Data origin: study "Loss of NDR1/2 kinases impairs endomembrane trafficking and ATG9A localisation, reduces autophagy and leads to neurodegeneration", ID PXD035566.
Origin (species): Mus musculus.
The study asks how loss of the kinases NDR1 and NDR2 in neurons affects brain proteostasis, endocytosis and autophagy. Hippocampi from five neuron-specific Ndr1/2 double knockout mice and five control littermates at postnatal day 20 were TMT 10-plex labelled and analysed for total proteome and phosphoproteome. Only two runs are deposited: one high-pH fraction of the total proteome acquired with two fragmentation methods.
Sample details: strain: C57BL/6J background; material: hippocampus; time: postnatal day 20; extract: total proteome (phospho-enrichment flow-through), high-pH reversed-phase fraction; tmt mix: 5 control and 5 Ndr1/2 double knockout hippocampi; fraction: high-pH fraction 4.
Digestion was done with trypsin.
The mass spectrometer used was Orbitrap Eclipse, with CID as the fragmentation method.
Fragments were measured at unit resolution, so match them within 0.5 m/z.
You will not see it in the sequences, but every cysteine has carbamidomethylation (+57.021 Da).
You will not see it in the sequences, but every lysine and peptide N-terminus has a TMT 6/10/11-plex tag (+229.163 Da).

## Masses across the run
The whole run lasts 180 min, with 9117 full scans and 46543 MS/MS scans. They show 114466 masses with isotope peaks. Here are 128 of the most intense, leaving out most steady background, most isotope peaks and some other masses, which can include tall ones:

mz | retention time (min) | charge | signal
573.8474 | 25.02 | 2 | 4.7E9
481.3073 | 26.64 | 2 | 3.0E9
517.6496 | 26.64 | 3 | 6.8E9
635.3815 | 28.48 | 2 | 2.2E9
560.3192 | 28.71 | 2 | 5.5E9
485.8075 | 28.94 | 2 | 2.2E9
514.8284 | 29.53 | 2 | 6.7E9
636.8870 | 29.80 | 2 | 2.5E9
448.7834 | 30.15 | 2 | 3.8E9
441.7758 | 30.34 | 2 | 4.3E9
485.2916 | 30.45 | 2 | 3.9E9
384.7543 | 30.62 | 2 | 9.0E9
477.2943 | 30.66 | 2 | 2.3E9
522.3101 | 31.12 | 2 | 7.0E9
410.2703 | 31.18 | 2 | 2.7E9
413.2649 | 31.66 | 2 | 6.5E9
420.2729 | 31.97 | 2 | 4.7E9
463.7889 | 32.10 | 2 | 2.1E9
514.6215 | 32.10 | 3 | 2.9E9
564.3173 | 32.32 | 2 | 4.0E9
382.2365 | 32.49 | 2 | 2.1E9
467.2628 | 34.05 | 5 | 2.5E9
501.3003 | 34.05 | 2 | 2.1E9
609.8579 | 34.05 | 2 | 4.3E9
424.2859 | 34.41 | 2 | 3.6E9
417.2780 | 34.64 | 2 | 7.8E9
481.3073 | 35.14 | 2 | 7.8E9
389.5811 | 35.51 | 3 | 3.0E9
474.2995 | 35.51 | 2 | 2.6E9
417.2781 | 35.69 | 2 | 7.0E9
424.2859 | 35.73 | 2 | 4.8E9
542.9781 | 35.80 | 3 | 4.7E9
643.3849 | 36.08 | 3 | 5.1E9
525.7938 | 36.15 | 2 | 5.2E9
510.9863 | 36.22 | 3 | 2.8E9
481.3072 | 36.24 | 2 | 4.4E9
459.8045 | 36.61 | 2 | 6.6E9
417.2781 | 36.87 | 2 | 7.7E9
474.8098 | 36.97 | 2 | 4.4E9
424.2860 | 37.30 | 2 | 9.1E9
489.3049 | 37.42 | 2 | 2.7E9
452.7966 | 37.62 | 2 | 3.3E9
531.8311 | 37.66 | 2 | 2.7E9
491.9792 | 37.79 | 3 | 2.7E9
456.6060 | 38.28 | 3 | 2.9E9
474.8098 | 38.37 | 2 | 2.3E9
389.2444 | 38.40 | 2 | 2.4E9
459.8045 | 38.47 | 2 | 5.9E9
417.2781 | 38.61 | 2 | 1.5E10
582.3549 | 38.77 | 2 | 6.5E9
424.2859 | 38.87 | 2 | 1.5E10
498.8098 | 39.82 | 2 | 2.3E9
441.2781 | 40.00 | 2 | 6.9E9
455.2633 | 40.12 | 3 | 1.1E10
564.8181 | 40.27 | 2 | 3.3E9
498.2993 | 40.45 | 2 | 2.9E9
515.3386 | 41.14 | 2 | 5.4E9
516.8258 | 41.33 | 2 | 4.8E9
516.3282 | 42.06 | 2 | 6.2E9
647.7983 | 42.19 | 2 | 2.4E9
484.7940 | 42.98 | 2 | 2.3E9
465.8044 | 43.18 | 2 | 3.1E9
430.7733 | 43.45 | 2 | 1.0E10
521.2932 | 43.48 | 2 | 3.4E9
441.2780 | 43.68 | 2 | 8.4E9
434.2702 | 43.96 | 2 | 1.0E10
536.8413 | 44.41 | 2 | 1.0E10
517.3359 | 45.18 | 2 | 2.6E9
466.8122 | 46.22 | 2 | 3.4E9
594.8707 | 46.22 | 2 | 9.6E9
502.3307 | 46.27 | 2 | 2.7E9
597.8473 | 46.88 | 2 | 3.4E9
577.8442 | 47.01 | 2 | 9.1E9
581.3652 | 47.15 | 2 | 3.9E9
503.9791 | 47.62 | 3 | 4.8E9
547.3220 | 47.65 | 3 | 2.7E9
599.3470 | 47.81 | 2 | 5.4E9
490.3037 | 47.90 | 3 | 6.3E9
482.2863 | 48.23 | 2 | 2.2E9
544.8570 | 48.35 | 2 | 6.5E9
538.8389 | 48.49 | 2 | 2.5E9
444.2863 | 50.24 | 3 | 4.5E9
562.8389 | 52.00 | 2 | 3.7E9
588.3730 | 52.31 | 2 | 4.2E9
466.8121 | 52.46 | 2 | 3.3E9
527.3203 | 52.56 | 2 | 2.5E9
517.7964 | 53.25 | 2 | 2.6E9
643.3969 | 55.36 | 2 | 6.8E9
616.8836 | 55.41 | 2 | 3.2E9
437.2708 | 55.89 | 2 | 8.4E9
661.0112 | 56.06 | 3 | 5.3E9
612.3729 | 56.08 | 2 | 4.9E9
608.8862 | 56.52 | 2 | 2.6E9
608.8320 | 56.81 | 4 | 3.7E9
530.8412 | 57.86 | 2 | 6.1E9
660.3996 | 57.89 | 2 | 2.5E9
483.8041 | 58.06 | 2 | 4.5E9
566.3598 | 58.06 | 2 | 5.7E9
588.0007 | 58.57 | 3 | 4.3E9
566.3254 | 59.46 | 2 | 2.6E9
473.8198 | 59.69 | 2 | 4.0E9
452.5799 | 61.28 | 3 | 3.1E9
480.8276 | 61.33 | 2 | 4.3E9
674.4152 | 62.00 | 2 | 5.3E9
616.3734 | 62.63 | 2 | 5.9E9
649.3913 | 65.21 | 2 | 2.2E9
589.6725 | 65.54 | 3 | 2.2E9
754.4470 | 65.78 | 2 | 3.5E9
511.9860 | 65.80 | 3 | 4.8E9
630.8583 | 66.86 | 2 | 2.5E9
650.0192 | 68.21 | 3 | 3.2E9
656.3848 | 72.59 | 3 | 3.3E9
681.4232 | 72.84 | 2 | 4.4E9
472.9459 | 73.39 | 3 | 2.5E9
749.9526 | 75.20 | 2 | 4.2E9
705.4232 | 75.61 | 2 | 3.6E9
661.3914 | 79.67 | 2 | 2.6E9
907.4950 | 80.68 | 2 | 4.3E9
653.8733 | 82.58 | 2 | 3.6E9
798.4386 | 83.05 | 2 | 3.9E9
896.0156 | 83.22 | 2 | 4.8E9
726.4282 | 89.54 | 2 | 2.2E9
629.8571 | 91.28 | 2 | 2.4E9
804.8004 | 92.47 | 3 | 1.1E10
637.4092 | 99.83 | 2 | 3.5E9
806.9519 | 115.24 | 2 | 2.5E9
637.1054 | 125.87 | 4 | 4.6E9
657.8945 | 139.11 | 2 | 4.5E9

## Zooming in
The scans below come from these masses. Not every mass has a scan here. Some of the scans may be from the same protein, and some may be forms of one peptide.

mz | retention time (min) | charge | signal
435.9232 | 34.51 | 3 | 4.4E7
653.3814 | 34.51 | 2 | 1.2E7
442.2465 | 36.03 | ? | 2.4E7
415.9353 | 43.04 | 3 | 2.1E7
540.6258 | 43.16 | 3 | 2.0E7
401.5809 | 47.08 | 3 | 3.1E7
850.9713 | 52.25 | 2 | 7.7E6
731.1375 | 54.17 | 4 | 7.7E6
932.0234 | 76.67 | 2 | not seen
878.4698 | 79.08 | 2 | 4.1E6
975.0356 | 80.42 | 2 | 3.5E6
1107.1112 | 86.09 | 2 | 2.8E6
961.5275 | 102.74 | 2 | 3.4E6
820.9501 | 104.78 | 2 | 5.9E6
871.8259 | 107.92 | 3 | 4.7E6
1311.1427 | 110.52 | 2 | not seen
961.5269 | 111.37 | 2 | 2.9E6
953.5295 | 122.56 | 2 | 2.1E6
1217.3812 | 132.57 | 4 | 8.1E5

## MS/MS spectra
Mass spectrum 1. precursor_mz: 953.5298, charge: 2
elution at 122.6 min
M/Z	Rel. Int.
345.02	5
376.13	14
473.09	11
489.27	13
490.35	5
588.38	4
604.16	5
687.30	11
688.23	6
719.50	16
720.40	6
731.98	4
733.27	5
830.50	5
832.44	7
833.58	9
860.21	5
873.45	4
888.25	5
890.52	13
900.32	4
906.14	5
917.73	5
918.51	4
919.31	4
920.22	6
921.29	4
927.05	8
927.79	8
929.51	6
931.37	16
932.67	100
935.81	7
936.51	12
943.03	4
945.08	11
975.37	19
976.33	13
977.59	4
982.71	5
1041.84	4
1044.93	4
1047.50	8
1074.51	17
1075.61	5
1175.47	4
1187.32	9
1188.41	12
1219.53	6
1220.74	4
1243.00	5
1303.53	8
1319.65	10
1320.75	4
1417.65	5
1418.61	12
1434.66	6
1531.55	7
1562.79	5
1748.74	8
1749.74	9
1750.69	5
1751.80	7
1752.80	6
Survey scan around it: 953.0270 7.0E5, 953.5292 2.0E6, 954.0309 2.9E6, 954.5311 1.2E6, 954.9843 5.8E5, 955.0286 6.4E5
Top hit: DQMQQDVIMVLK
Confidence: confident
Interpreted peaks: y1+ 376.13; y2+ 489.27; y3+ 588.38; y4+ 719.50; y6+ 931.37; b1+ 345.02; b2+ 473.09; b3+ 604.16; b5+ 860.21; b6+ 975.37; b7+ 1074.51; b8+ 1187.32; b10+ 1417.65; y2+ 13C 490.35; y4+ 13C 720.40; b6+ 13C 976.33; b7+ 13C 1075.61

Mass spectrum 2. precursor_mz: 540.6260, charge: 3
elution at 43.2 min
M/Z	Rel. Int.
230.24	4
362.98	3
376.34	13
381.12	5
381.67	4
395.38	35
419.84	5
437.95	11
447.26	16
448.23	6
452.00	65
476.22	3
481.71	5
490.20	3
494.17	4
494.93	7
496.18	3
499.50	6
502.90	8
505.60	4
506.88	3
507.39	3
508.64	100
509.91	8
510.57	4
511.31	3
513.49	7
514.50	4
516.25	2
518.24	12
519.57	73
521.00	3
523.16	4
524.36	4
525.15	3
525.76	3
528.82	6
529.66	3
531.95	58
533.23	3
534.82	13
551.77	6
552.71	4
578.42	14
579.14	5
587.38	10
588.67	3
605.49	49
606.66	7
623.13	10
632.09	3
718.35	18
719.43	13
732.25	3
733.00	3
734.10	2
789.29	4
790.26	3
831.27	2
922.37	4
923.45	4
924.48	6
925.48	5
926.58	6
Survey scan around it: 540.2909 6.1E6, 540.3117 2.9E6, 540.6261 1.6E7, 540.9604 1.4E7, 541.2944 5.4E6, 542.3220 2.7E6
Top hit: M[+15.9949]CDHLISAAK
Confidence: confident
Interpreted peaks: y1+ 376.34; y2+ 447.26; y3+ 518.24; y4+ 605.49; y5+ 718.35; b4+ 789.29; b4++ 395.38; b5++ 452.00; b6++ 508.64; b9++ 623.13; b8-H2O++ 578.42; b8++ or y4-H2O+ 587.38; p-H2O+++ 534.82; y2+ 13C 448.23; y4+ 13C 606.66; b4+ 13C 790.26

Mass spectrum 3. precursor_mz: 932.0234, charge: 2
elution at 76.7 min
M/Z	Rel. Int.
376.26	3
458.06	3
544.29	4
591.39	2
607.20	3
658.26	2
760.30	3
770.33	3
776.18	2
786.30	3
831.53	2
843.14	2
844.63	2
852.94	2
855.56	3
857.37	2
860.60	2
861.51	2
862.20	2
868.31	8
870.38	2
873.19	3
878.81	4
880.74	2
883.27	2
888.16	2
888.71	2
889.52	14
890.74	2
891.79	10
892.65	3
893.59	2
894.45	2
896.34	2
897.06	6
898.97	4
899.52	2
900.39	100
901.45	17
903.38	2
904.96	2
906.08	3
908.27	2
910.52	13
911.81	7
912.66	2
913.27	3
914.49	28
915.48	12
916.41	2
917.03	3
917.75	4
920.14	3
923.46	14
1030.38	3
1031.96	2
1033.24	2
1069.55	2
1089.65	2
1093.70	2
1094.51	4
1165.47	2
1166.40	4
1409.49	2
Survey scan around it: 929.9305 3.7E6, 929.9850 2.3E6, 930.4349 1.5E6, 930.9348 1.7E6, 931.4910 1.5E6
Top hit: GQELIGLM[+15.9949]ANSQK
Confidence: fairly confident
Interpreted peaks: y1+ 376.26; y3+ 591.39; b3+ 544.29; b5+ 770.33

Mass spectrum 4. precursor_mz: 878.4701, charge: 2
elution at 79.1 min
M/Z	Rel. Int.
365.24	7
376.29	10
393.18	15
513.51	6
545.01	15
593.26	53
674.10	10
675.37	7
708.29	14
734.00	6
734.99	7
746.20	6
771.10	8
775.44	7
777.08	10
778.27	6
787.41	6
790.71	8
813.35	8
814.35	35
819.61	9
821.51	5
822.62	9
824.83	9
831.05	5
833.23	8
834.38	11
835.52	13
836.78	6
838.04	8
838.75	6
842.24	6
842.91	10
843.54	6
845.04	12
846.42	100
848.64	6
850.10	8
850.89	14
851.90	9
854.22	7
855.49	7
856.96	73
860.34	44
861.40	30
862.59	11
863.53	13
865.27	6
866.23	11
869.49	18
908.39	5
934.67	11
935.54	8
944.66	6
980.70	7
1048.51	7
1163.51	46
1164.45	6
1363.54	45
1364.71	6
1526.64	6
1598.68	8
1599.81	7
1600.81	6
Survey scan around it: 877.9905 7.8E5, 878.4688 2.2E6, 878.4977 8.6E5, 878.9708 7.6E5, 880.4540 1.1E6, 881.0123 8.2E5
Top hit: YPSSSALIN[+0.9840]GCK
Confidence: confident
Interpreted peaks: y1+ 376.29; y3+ 593.26; y4+ 708.29; y5+ 821.51; y11+ 1363.54; b1+ 393.18; b8+ 1048.51; b9+ 1163.51; a1+ 365.24; p-H2O++ 869.49; b9+ 13C 1164.45; y11+ 13C 1364.71

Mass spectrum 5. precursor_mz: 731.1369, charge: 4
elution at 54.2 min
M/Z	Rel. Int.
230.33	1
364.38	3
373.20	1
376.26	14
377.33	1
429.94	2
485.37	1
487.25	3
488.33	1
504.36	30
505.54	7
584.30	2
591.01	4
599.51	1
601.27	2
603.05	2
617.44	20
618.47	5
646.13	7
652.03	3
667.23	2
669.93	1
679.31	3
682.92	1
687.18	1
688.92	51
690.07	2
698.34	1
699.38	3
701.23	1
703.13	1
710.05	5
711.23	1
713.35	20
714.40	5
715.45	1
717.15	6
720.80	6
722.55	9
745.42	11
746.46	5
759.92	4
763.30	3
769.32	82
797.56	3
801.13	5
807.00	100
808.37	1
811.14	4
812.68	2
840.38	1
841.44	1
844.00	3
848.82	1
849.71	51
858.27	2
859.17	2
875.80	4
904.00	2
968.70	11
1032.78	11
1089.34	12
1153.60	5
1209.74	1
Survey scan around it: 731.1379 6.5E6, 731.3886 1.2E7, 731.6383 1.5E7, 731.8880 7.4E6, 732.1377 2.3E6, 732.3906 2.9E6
Top hit: GCTPHRELPTGGQEGEQLQLQK
Confidence: confident
Interpreted peaks: y1+ 376.26; y2+ 504.36; y3+ 617.44; y4+ 745.42; y18+++ 759.92; b8++ 591.01; b13++ 811.14; b17++ 1032.78; b17+++ 688.92; b18++ 1089.34; b19+++ 769.32; b20+++ 807.00; b21+++ 849.71; y2-NH3+ 487.25; b16++ or y6-H2O+ 968.70; y1+ 13C 377.33; y2-NH3+ 13C 488.33; y2+ 13C 505.54; y3+ 13C 618.47; y4+ 13C 746.46

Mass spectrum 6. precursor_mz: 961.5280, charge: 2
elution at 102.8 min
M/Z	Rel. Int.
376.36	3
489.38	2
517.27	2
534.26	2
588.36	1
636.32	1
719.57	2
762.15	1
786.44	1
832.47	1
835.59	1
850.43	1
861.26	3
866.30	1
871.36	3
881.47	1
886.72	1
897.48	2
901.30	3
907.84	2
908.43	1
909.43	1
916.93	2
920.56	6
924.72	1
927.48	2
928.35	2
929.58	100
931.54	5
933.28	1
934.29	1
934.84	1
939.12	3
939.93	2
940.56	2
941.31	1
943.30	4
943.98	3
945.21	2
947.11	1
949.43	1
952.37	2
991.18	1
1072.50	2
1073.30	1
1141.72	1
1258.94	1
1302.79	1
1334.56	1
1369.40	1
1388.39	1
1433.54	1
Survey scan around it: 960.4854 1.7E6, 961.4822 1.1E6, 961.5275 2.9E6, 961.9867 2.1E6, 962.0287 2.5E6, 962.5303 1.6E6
Top hit: DQM[+15.9949]QQDVIMVLK
Confidence: fairly confident
Interpreted peaks: y1+ 376.36; y6+ 931.54; b7-H2O+ 1072.50; p-H2O++ 952.37

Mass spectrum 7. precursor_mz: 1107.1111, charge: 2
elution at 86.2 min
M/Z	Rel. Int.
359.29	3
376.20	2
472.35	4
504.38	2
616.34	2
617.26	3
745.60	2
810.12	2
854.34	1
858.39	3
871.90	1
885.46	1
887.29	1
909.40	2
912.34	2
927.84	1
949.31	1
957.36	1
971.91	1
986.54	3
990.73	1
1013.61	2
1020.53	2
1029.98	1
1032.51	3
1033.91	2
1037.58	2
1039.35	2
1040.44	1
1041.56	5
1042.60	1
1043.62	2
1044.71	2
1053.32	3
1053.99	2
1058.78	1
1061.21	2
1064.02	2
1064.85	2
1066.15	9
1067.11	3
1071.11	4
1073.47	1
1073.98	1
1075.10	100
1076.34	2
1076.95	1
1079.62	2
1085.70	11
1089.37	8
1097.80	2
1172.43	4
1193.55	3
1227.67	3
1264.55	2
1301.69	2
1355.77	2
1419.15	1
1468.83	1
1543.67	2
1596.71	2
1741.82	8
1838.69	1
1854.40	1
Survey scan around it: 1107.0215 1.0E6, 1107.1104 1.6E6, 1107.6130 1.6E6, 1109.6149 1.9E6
Relative to scan 5, this peptide measures about 708.31 Da lighter. The peaks in common include that scan's y1+, y2+, y3+ and y4+.
Top hit: ELPTGGQEGEQLQLQK
Confidence: confident
Interpreted peaks: y1+ 376.20; y2+ 504.38; y3+ 617.26; y4+ 745.60; y5+ 858.39; y6+ 986.54; y8+ 1172.43; y9+ 1301.69; y14+ 1741.82; b2+ 472.35; b7+ 912.34; b8+ 1041.56; b10+ 1227.67; b13+ 1596.71; b8+ 13C 1042.60

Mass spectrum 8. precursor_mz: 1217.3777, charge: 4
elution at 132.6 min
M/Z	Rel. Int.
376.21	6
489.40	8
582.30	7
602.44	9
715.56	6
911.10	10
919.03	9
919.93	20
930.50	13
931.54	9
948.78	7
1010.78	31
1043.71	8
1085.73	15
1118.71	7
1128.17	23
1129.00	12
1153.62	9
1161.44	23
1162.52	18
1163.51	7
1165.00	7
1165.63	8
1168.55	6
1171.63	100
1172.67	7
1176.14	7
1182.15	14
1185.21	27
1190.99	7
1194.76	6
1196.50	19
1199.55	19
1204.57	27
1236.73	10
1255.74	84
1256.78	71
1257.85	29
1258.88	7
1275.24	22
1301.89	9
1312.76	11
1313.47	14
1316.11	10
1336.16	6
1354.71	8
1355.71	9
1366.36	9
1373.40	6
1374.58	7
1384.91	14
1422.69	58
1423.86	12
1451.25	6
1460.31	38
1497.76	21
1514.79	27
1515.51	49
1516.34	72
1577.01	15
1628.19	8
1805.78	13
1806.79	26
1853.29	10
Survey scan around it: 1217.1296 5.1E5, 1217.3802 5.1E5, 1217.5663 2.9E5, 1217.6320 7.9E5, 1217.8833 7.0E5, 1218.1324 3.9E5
Top hit: VSQTCQEVPDIVQPCHN[+0.9840]IHEEIGQPQQEVPDISQLLLK at M+1
Confidence: leaning
Competing matches: VSQ[+0.9840]TCQEVPDIVQPCHNIHEEIGQPQQEVPDISQLLLK at M+1 (doubtful); VSQTCQ[+0.9840]EVPDIVQPCHNIHEEIGQPQQEVPDISQLLLK at M+1 (doubtful); VSQTCQEVPDIVQ[+0.9840]PCHNIHEEIGQPQQEVPDISQLLLK at M+1 (doubtful)
Interpreted peaks (best match): y1+ 376.21; y2+ 489.40; y3+ 602.44; y4+ 715.56; y6+ 930.50; y7+ 1043.71; y9+ 1255.74; y14++ 919.03; y25++ 1577.01; y28+++ 1165.00; y30++ 1853.29; b8+ 1161.44; b18++ 1168.55; b20++ 1301.89; b21++ 1366.36; b21+++ 911.10; b22++ 1422.69; b23++ 1451.25; b24++ 1515.51; b24+++ 1010.78; b26++ 1628.19; b26+++ 1085.73; b28+++ 1171.63; b29++ 1805.78; b29+++ 1204.57; b31+++ 1275.24; b32+++ 1312.76; b37+++ 1497.76; y21-H2O++ 1313.47; b10-H2O+ 1355.71; y6+ 13C 931.54; b8+ 13C 1162.52; y9+ 13C 1256.78

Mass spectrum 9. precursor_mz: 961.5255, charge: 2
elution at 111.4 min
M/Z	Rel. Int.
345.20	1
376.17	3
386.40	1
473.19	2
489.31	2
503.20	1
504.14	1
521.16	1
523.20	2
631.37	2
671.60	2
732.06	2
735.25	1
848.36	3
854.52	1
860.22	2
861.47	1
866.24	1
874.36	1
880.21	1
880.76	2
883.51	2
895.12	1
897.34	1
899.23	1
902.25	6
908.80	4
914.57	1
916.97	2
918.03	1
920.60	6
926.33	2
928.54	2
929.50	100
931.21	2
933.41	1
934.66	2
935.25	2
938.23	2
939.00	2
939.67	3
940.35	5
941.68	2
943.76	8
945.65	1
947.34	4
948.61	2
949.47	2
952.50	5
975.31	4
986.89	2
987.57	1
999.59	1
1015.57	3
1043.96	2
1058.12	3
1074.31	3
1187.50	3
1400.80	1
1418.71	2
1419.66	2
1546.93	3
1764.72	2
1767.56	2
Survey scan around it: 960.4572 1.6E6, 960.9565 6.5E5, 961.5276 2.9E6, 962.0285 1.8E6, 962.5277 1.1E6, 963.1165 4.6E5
Against scan 1, the neutral mass is about 15.99 Da heavier. Shared peaks include that scan's b5+, b6+, b7+, b8+ and y1+.
Top hit: DQMQQDVIM[+15.9949]VLK
Confidence: fairly confident
Interpreted peaks: y1+ 376.17; y5+ 848.36; b4+ 732.06; b5+ 860.22; b6+ 975.31; b7+ 1074.31; b8+ 1187.50; y6-H2O+ 929.50; p-H2O++ 952.50

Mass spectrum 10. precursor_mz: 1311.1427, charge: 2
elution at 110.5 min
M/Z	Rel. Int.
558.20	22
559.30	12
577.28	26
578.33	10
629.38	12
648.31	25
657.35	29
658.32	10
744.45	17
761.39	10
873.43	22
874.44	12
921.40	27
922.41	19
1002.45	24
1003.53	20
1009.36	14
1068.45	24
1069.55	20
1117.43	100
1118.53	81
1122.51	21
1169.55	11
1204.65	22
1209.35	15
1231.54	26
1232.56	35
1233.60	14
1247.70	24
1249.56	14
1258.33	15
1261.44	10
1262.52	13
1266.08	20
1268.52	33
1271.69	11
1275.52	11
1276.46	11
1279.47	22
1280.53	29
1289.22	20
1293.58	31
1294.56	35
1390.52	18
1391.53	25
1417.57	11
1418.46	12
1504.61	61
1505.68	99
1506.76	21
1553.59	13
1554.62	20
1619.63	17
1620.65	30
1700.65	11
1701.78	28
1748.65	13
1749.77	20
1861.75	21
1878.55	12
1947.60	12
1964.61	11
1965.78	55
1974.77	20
Top hit: ITNVSEEDSGEYFCLASNK
Confidence: confident
Interpreted peaks: y3+ 577.28; y4+ 648.31; y5+ 761.39; y6+ 921.40; y7+ 1068.45; y8+ 1231.54; y10+ 1417.57; y11+ 1504.61; y12+ 1619.63; y13+ 1748.65; b3+ 558.20; b4+ 657.35; b5+ 744.45; b6+ 873.43; b7+ 1002.45; b8+ 1117.43; b9+ 1204.65; b10+ 1261.44; b11+ 1390.52; b12+ 1553.59; b13+ 1700.65; a4+ 629.38; y3+ 13C 578.33; b4+ 13C 658.32; b6+ 13C 874.44; y6+ 13C 922.41; y7+ 13C 1069.55; b8+ 13C 1118.53; y10+ 13C 1418.46

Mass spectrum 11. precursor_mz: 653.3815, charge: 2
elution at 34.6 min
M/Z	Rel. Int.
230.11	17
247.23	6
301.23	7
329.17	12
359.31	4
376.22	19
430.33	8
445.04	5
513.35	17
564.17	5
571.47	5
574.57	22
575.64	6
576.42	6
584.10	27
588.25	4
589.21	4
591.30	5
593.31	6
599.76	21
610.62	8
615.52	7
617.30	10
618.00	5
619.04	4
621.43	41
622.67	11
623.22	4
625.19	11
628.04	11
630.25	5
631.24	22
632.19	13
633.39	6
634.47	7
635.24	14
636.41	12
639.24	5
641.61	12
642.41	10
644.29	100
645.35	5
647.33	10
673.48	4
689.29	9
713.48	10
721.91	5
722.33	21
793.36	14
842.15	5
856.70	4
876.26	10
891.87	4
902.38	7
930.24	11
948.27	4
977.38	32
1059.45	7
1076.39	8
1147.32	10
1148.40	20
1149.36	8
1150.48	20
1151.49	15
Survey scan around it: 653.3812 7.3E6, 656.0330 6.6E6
Top hit: VTYEAHK
Confidence: confident
Interpreted peaks: y1+ 376.22; y2+ 513.35; y4+ 713.48; y6+ 977.38; b1+ 329.17; b2+ 430.33; b3+ 593.31; b4+ 722.33; b5+ 793.36; a1+ 301.23; p-H2O++ 644.29

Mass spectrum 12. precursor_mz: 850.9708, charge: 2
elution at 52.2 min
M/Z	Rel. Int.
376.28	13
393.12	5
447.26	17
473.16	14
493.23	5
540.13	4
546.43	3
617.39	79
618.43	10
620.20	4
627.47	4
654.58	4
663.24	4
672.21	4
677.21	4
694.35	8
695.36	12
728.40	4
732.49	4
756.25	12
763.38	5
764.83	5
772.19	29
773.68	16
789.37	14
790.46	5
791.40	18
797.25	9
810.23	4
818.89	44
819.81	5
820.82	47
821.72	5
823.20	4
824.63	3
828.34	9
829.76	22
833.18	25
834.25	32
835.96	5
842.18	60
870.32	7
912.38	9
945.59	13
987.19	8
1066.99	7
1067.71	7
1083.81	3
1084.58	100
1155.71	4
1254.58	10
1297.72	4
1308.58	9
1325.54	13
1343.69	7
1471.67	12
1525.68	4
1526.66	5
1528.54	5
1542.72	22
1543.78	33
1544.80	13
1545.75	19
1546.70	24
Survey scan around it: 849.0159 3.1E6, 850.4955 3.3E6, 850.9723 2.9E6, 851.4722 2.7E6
Top hit: YFSERGDAVAK
Confidence: confident
Interpreted peaks: y1+ 376.28; y2+ 447.26; y3+ 546.43; y4+ 617.39; y5+ 732.49; y6+ 789.37; y7+ 945.59; y7++ 473.16; b1+ 393.12; b2+ 540.13; b3+ 627.47; b4+ 756.25; b5+ 912.38; b7+ 1084.58; b8+ 1155.71; b9+ 1254.58; b10+ 1325.54; a4+ 728.40; a10+ 1297.72; y10+ or b10-NH3+ 1308.58; p-H2O++ 842.18; y4+ 13C 618.43; y6+ 13C 790.46

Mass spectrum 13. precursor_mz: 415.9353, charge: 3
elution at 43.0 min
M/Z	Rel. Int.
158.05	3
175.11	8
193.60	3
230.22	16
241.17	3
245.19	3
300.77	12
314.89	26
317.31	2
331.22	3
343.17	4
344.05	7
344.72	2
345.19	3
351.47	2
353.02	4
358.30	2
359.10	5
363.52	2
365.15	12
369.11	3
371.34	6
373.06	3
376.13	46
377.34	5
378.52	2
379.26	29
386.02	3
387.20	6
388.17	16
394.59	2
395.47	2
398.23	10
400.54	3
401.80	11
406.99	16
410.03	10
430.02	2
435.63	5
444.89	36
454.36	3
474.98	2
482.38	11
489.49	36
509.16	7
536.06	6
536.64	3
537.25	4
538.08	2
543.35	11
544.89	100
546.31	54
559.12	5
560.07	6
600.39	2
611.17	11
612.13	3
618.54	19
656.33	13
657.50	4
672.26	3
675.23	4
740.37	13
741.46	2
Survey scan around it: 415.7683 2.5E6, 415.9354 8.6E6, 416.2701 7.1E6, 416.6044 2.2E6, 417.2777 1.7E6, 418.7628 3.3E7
Top hit: QTLNAIK
Confidence: confident
Interpreted peaks: y1+ 376.13; y2+ 489.49; y6++ 444.89; b2++ 230.22; b5++ 379.26; y3-NH3+ 543.35; p-H2O+++ 410.03

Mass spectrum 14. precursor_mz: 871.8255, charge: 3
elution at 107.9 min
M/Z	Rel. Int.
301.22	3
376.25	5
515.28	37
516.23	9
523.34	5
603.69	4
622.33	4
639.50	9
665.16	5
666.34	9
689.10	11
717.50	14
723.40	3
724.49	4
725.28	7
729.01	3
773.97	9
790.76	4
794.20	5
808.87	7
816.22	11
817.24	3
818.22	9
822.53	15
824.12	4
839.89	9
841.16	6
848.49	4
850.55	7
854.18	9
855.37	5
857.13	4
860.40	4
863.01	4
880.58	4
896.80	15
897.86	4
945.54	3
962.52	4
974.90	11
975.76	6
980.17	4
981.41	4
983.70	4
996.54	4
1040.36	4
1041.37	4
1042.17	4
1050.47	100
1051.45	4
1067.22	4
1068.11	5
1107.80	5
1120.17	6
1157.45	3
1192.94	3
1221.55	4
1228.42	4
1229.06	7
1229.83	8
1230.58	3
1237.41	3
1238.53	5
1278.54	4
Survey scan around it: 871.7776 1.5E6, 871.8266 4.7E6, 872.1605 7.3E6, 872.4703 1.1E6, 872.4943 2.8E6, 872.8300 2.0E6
Top hit: AVDPLEERVPVQNDVTVFK
Confidence: confident
Interpreted peaks: y1+ 376.25; y2+ 523.34; y3+ 622.33; y4+ 723.40; y5+ 822.53; y12++ 816.22; y13++ 880.58; y16++ 1050.47; y17++ 1107.80; b1+ 301.22; b3+ 515.28; b14++ 896.80; b16++ 996.54; b3+ 13C 516.23

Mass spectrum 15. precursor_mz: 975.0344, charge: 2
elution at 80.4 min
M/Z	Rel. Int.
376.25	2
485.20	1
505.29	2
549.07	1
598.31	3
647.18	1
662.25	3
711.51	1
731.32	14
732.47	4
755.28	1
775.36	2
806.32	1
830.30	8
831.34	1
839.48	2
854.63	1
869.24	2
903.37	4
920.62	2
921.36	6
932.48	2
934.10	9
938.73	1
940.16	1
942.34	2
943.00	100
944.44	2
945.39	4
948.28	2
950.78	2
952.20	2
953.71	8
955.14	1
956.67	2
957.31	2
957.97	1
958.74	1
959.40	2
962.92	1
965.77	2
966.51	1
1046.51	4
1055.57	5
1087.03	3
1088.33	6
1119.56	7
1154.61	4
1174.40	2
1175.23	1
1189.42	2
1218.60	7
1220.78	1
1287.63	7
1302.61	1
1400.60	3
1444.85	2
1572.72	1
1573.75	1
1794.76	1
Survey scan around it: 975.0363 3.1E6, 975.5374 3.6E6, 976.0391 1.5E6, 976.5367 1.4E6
Top hit: M[+15.9949]TAILQTDVPEEK
Confidence: confident
Interpreted peaks: y1+ 376.25; y2+ 505.29; y4+ 731.32; y5+ 830.30; y6+ 945.39; y7+ 1046.51; y10+ 1400.60; b4+ 662.25; b5+ 775.36; b6+ 903.37; b8+ 1119.56; b9+ 1218.60; y4+ 13C 732.47; y5+ 13C 831.34

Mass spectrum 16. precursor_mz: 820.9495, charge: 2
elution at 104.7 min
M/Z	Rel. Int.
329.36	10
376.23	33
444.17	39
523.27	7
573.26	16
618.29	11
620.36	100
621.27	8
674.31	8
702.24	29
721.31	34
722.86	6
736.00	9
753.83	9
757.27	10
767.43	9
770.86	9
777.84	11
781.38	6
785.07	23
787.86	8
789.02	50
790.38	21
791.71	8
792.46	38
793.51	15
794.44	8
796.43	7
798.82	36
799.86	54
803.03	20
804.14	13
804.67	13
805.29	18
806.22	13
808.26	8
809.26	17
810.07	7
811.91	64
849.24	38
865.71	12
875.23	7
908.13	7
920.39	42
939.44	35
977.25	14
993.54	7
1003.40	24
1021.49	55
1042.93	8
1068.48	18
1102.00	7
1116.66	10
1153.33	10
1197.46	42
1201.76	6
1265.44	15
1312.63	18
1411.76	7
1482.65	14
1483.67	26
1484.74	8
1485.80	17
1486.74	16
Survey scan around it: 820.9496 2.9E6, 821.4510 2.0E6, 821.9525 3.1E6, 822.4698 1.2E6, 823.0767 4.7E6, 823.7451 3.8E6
Top hit: VDEEFATPFK
Confidence: confident
Interpreted peaks: y1+ 376.23; y2+ 523.27; y3+ 620.36; y4+ 721.31; y5+ 792.46; y6+ 939.44; y7+ 1068.48; y8+ 1197.46; y9+ 1312.63; b2+ 444.17; b3+ 573.26; b4+ 702.24; b5+ 849.24; b6+ 920.39; b7+ 1021.49; b9+ 1265.44; b7-H2O+ 1003.40; a4+ 674.31; a7+ 993.54; p-H2O++ 811.91; y3+ 13C 621.27; y5+ 13C 793.51

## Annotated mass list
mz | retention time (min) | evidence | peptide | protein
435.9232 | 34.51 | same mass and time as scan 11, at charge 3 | VTYEAHK | Nbea
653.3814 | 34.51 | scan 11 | VTYEAHK | Nbea
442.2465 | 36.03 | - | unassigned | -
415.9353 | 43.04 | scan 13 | QTLNAIK | Eif5b
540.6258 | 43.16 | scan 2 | M[+15.9949]CDHLISAAK | Nbea
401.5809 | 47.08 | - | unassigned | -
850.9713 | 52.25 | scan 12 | YFSERGDAVAK | Psme1 (or a close relative)
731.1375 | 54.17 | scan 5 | GCTPHRELPTGGQEGEQLQLQK | Snap47
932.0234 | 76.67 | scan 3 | GQELIGLM[+15.9949]ANSQK | Snap47
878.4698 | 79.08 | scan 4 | YPSSSALIN[+0.9840]GCK | Ank3
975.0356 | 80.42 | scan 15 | M[+15.9949]TAILQTDVPEEK | Ank3
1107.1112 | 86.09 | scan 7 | ELPTGGQEGEQLQLQK | Snap47
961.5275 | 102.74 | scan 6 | DQM[+15.9949]QQDVIMVLK | Nbea
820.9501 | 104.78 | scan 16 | VDEEFATPFK | Ank3
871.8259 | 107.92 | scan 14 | AVDPLEERVPVQNDVTVFK | Ank3
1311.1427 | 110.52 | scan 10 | ITNVSEEDSGEYFCLASNK | Nfasc
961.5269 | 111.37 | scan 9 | DQMQQDVIM[+15.9949]VLK | Nbea
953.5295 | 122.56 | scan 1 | DQMQQDVIMVLK | Nbea
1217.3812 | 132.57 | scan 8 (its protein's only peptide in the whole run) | VSQTCQEVPDIVQPCHN[+0.9840]IHEEIGQPQQEVPDISQLLLK at M+1 (uncertain) | Ppip5k1 (rests on one peptide)

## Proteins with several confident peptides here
- Scans 1, 2, 6, 9 and 11: 3 peptides of Neurobeachin (Nbea, Q9EPN1). These scans cover residues 939-945, 2010-2019 and 2571-2582 of its 2936 residues.
- Scans 3, 5 and 7: 3 peptides of Synaptosomal-associated protein 47 (Snap47, Q8R570). These scans cover residues 119-131 and 329-350 of its 413 residues.
- Scans 4, 14, 15 and 16: 4 peptides of 480-kDa ankyrinG (Ank3, W6PPR4). These scans cover residues 1724-1735, 1914-1926, 2761-2779 and 3497-3506 of its 4332 residues.